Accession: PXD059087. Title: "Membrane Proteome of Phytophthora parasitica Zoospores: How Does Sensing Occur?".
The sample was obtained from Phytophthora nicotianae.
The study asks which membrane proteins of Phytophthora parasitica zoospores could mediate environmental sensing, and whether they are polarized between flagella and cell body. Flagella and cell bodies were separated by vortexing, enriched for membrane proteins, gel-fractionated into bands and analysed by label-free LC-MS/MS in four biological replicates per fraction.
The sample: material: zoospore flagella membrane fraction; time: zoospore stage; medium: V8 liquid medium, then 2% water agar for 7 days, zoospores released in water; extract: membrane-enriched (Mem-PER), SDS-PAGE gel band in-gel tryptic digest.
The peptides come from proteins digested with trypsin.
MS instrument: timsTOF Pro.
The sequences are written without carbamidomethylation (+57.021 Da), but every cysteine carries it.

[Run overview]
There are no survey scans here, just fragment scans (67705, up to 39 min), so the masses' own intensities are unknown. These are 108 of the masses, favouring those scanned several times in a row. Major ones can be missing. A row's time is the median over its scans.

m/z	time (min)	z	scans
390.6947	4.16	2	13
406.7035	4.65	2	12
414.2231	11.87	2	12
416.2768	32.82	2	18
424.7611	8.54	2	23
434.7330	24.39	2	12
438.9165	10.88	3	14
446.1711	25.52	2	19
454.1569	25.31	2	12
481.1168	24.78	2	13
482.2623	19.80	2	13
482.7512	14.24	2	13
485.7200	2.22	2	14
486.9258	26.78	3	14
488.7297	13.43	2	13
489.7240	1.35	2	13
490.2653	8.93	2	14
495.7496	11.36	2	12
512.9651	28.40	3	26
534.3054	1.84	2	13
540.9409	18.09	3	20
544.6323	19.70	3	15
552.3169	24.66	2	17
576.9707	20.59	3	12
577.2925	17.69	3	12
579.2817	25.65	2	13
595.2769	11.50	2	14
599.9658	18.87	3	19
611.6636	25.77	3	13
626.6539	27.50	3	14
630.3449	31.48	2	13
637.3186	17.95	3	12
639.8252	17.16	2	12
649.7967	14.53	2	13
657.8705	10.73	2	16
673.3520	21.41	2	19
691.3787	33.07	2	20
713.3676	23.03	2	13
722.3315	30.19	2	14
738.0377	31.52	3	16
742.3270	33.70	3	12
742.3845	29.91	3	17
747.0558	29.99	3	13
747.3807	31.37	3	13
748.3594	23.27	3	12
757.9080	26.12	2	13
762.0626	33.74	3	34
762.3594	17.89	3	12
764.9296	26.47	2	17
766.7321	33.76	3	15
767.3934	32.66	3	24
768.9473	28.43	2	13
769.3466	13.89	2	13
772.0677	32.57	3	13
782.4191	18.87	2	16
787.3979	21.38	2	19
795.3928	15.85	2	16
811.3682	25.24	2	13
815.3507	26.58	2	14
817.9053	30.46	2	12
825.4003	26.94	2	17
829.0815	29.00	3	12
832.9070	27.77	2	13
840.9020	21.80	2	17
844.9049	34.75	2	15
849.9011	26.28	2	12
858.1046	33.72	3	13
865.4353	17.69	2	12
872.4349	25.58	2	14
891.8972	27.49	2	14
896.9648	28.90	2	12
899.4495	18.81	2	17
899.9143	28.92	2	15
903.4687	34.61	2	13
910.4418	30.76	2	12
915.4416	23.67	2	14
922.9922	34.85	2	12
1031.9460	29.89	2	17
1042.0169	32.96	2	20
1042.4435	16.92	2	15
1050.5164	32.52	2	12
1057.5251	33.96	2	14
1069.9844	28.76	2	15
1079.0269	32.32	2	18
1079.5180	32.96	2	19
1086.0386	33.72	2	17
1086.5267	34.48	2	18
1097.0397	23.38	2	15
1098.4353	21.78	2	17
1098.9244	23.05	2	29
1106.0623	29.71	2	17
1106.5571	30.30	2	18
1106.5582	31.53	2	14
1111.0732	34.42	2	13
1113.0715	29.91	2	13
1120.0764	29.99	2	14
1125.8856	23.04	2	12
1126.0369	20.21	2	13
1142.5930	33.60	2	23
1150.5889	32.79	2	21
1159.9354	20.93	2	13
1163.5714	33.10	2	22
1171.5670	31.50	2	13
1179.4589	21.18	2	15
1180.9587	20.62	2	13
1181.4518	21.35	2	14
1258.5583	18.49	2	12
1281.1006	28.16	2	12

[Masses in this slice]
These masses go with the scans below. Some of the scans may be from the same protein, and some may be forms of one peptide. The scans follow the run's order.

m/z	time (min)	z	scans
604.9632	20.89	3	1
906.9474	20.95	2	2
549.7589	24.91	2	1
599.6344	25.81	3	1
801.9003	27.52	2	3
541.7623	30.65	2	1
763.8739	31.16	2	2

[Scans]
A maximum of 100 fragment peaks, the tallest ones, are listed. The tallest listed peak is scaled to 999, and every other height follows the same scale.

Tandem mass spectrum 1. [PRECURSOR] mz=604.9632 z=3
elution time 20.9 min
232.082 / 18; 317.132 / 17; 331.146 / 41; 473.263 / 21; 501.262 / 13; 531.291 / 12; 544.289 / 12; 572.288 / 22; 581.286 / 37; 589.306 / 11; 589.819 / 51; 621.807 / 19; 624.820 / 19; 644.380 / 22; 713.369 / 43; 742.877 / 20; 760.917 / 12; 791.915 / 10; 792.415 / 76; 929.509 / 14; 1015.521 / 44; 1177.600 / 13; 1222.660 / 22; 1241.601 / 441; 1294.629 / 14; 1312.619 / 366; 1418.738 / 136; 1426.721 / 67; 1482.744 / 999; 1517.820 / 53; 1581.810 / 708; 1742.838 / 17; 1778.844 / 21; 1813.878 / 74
Fragment assignments: y4 531.291, y5 +L 644.380, y10 1241.601, y12++ +LA 713.369, y13 +G 1482.744, y14 +V 1581.810, y15+++ +C 581.286, b3 +ACV 331.146, b6 +GLA 572.288, y10-CH4SO 1177.600, y11-H2O 1294.629, y13-CH4SO 1418.738, y14-CH4SO 1517.820, int CVG 317.132
Possible sequences:
1. ACVGLAPESHM[Oxidation]LLENR 90%

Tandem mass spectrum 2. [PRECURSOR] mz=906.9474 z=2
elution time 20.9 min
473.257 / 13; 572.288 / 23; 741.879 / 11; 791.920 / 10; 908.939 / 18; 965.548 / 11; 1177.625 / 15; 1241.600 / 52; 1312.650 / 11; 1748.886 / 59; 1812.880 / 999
Fragment assignments: y10 1241.600, y11 +A 1312.650, y13++ +GL 741.879, b6 572.288, parent 1812.880
Possible sequences:
1. ACVGLAPESHM[Oxidation]LLENR 60%
2. another sequence or form 40%

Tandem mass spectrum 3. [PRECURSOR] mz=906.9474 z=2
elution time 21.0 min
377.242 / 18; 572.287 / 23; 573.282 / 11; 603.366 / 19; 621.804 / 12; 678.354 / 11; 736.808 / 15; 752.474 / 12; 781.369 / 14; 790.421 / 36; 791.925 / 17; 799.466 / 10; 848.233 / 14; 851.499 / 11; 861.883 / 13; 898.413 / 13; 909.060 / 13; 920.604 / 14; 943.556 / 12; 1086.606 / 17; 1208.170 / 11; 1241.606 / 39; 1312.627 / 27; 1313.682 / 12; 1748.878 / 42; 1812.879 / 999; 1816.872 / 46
Fragment assignments: y10 1241.606, y11 +A 1312.627, b6 572.287, parent-NH3++ 898.413, parent 1812.879
Possible sequences:
1. ACVGLAPESHM[Oxidation]LLENR 60%
2. another sequence or form 40%

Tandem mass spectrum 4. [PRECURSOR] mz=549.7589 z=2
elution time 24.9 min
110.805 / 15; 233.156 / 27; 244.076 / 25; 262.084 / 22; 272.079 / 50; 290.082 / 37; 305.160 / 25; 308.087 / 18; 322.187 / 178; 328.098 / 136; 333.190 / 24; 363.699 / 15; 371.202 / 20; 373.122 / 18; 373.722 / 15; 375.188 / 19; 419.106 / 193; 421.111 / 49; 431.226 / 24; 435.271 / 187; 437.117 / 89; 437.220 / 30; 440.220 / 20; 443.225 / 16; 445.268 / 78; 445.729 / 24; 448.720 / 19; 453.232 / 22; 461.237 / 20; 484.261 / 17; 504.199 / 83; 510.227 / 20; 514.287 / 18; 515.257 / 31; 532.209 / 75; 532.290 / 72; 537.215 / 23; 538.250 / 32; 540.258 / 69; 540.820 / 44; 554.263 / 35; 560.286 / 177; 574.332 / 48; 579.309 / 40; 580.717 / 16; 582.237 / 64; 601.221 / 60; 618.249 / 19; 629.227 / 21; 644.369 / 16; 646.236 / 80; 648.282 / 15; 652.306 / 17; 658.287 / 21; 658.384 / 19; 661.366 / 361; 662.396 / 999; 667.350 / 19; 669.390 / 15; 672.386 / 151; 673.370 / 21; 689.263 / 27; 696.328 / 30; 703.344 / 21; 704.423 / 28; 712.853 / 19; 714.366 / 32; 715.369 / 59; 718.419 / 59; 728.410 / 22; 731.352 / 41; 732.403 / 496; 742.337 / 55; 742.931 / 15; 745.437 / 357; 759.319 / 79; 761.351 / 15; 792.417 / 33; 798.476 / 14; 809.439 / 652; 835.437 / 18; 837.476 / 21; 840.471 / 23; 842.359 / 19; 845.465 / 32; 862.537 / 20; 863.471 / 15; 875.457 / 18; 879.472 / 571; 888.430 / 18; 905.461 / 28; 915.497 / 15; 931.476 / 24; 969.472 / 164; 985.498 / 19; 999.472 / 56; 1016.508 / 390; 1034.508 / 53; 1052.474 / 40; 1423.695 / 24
Fragment assignments: y2 +FR 322.187, y3 +I 435.271, y5 +IN 662.396, y6 +M[Oxidation] 809.439, y7 +C 969.472, b2 +EC 290.082, b3 +M[Oxidation] 437.117, y2-NH3 305.160, y4-NH3 532.290, y6-CH4SO 745.437, y6-NH3 792.417, b3-H2O 419.106, b5-H2O 646.236, b6-H2O 759.319, a2 262.084
Possible sequences:
1. ECM[Oxidation]INIFR 99%
Further peaks fit a co-eluting peptide: AFFASQLASR [z=2] - y3 333.190, b4 437.220, y5 574.332, b6 652.306, y6 661.366, y7 732.403, y8 879.472

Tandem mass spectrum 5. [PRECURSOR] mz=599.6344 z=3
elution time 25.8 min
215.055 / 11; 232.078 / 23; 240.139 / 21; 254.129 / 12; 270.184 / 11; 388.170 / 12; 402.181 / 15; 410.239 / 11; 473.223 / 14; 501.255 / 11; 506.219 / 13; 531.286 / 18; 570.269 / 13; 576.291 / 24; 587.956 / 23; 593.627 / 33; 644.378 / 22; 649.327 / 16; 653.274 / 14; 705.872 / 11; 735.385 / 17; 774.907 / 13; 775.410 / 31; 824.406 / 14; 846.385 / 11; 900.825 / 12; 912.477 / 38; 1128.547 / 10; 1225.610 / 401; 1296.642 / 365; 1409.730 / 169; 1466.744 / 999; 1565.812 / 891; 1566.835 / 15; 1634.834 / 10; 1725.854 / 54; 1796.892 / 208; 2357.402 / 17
Relative to scan 1, this peptide measures about 15.99 Da lighter. Shared peaks include that scan's y4 and y5. Shifted by that mass: scan 1's y10 to 1225.610, y13 to 1466.744, y14 to 1565.812.
Fragment assignments: y4 531.286, y5 +L 644.378, y6 +M 775.410, y7 +H 912.477, y9 +ES 1128.547, y10 +P 1225.610, y11 +A 1296.642, y12 +L 1409.730, y13 +G 1466.744, y14 +V 1565.812, y15 +C 1725.854, b2 +AC 232.078, b4 +VG 388.170, b5 +L 501.255, y14-NH3++ 774.907, parent-H2O+++ 593.627, parent 1796.892, int VGL 270.184
Possible sequences:
1. ACVGLAPESHMLLENR 99%

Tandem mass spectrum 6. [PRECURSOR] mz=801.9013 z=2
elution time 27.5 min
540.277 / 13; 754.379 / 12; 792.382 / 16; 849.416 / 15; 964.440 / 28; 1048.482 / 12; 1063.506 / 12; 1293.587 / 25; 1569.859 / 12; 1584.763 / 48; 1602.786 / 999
Fragment assignments: none
Possible sequences: no peptide assigned

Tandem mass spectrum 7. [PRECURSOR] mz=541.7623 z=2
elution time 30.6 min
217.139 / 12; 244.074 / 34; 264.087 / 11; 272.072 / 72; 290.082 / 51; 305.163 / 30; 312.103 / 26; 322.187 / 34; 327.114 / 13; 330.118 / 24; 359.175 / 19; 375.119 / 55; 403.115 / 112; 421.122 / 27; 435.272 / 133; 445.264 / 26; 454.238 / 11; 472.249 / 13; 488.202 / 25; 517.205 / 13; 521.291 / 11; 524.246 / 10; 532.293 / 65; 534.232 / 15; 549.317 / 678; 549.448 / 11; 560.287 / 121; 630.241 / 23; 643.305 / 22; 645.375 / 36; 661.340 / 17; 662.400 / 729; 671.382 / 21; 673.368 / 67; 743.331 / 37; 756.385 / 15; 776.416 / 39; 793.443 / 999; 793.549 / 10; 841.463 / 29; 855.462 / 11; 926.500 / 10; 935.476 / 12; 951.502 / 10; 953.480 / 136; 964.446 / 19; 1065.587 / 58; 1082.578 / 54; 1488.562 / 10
Compared with scan 4, this peptide measures about 15.99 Da lighter. Shared peaks include scan 4's b2, y2, y3 and y5. Moved by the same mass: scan 4's b3 to 421.122, y6 to 793.443, y7 to 953.480.
Fragment assignments: y2 +FR 322.187, y3 +I 435.272, y4 +N 549.317, y5 +I 662.400, y6 +M 793.443, y7 +C 953.480, b2 +EC 290.082, b3 +M 421.122, y2-NH3 305.163, y4-NH3 532.293, y5-NH3 645.375, y6-NH3 776.416, b2-H2O 272.072, b3-H2O 403.115, b5-H2O 630.241, b6-H2O 743.331, int MIN 359.175
Possible sequences:
1. ECMINIFR 99%

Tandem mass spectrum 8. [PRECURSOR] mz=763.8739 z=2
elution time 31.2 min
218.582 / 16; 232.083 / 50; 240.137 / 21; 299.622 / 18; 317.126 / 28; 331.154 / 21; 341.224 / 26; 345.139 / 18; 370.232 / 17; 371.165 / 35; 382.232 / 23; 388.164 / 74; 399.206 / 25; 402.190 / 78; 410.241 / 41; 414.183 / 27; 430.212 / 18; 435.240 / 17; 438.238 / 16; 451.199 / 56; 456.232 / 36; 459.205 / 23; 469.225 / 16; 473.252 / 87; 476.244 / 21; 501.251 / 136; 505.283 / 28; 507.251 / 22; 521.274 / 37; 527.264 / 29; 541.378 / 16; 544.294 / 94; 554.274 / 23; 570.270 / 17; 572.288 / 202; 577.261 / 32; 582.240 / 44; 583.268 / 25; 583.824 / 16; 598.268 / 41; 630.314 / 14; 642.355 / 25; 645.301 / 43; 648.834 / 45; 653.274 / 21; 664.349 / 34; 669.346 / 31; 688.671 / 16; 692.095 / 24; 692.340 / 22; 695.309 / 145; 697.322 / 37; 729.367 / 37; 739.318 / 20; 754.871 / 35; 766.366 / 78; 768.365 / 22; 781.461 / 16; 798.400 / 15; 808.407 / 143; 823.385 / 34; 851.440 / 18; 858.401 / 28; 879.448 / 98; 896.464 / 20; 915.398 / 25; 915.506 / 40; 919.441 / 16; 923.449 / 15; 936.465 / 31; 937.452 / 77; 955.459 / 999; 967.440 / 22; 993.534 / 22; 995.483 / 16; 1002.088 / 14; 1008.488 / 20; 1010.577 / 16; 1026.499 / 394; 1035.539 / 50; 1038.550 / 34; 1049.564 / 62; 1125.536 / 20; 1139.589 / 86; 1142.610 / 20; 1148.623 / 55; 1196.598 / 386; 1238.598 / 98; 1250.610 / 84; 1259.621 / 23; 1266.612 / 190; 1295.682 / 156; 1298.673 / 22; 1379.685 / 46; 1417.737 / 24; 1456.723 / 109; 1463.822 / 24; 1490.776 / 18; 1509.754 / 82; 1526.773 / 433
Against scan 5, the neutral mass is about 270.15 Da lighter. Recurring here: that scan's b4 and b5. Shifted by that mass: scan 5's y9 to 858.401 (y7 here), y10 to 955.459 (y8 here), y11 to 1026.499 (y9 here), y12 to 1139.589 (y10 here), y13 to 1196.598 (y11 here).
Fragment assignments: y6 729.367, y7 +E 858.401, y8 +P 955.459, y9 +A 1026.499, y10 +L 1139.589, y11 +G 1196.598, y12 +V 1295.682, b4 388.164, b5 +L 501.251, b6 +A 572.288, b7 +P 669.346, b11++ 577.261, b12 +L 1266.612, b13 +L 1379.685, y8-H2O 937.452, y8-H2O++ 469.225, y9-H2O 1008.488, b6-H2O 554.274, a6 544.294, parent-H2O++ 754.871, int CVGL 430.212, int PESH 451.199, int PESHM 582.240
Possible sequences:
1. ACVGLAPESHMLLE 99%

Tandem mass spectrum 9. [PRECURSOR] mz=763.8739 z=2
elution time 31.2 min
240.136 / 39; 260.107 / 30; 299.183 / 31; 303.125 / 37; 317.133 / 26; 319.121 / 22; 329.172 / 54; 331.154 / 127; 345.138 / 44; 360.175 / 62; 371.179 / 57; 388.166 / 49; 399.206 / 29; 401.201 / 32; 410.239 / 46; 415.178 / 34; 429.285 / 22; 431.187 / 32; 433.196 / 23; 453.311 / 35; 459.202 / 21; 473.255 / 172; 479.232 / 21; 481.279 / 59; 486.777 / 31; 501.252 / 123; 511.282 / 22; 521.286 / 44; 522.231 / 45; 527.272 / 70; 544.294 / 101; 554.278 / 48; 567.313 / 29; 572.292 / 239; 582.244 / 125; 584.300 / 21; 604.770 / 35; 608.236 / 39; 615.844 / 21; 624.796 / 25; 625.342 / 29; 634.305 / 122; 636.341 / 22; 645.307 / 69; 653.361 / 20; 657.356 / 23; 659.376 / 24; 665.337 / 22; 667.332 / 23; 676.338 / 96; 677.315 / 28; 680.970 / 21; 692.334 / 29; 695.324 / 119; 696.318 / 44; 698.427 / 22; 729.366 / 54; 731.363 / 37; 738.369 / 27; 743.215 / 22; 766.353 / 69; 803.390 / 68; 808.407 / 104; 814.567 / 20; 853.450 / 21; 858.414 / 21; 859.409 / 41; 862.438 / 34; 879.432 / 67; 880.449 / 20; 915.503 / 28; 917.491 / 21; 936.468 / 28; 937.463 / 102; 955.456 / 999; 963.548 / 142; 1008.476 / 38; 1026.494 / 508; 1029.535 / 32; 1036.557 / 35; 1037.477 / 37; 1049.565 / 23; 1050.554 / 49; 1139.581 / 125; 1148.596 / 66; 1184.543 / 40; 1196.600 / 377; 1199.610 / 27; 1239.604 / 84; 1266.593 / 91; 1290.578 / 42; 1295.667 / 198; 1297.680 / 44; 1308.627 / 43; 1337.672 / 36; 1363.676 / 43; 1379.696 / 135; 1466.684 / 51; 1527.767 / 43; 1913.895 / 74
Same precursor as scan 8 and at about the same time. Shared peaks include scan 8's b13, y6, y7, y8, y9, y10, y11 and y12.
Fragment assignments: y6 729.366, y7 +E 858.414, y8 +P 955.456, y9 +A 1026.494, y10 +L 1139.581, y11 +G 1196.600, y12 +V 1295.667, b4 388.166, b5 +L 501.252, b6 +A 572.292, b12 1266.593, b13 +L 1379.696, y8-H2O 937.463, y9-H2O 1008.476, b6-H2O 554.278, b12-H2O++ 624.796, a5 473.255, a6 544.294, int CV 260.107, int PESHML 695.324
Possible sequences:
1. ACVGLAPESHMLLE 99%

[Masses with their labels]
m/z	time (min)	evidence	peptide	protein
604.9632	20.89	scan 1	ACVGLAPESHM[Oxidation]LLENR	inositol-3-phosphate synthase (A0A0W8DP96)
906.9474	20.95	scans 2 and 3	ACVGLAPESHM[Oxidation]LLENR (uncertain)	inositol-3-phosphate synthase (A0A0W8DP96), if the peptide is right
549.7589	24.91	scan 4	ECM[Oxidation]INIFR	inositol-3-phosphate synthase (A0A0W8DP96)
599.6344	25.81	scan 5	ACVGLAPESHMLLENR	inositol-3-phosphate synthase (A0A0W8DP96)
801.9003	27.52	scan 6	unassigned	-
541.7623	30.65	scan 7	ECMINIFR	inositol-3-phosphate synthase (A0A0W8DP96)
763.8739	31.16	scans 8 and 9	ACVGLAPESHMLLE	inositol-3-phosphate synthase (A0A0W8DP96)

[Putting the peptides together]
- Scans 1, 4, 5, 7, 8 and 9: 3 peptides of inositol-3-phosphate synthase (AM588_10007523, A0A0W8DP96). These scans cover residues 485-508 of its 517 residues. Scans 2 and 3 may belong here too.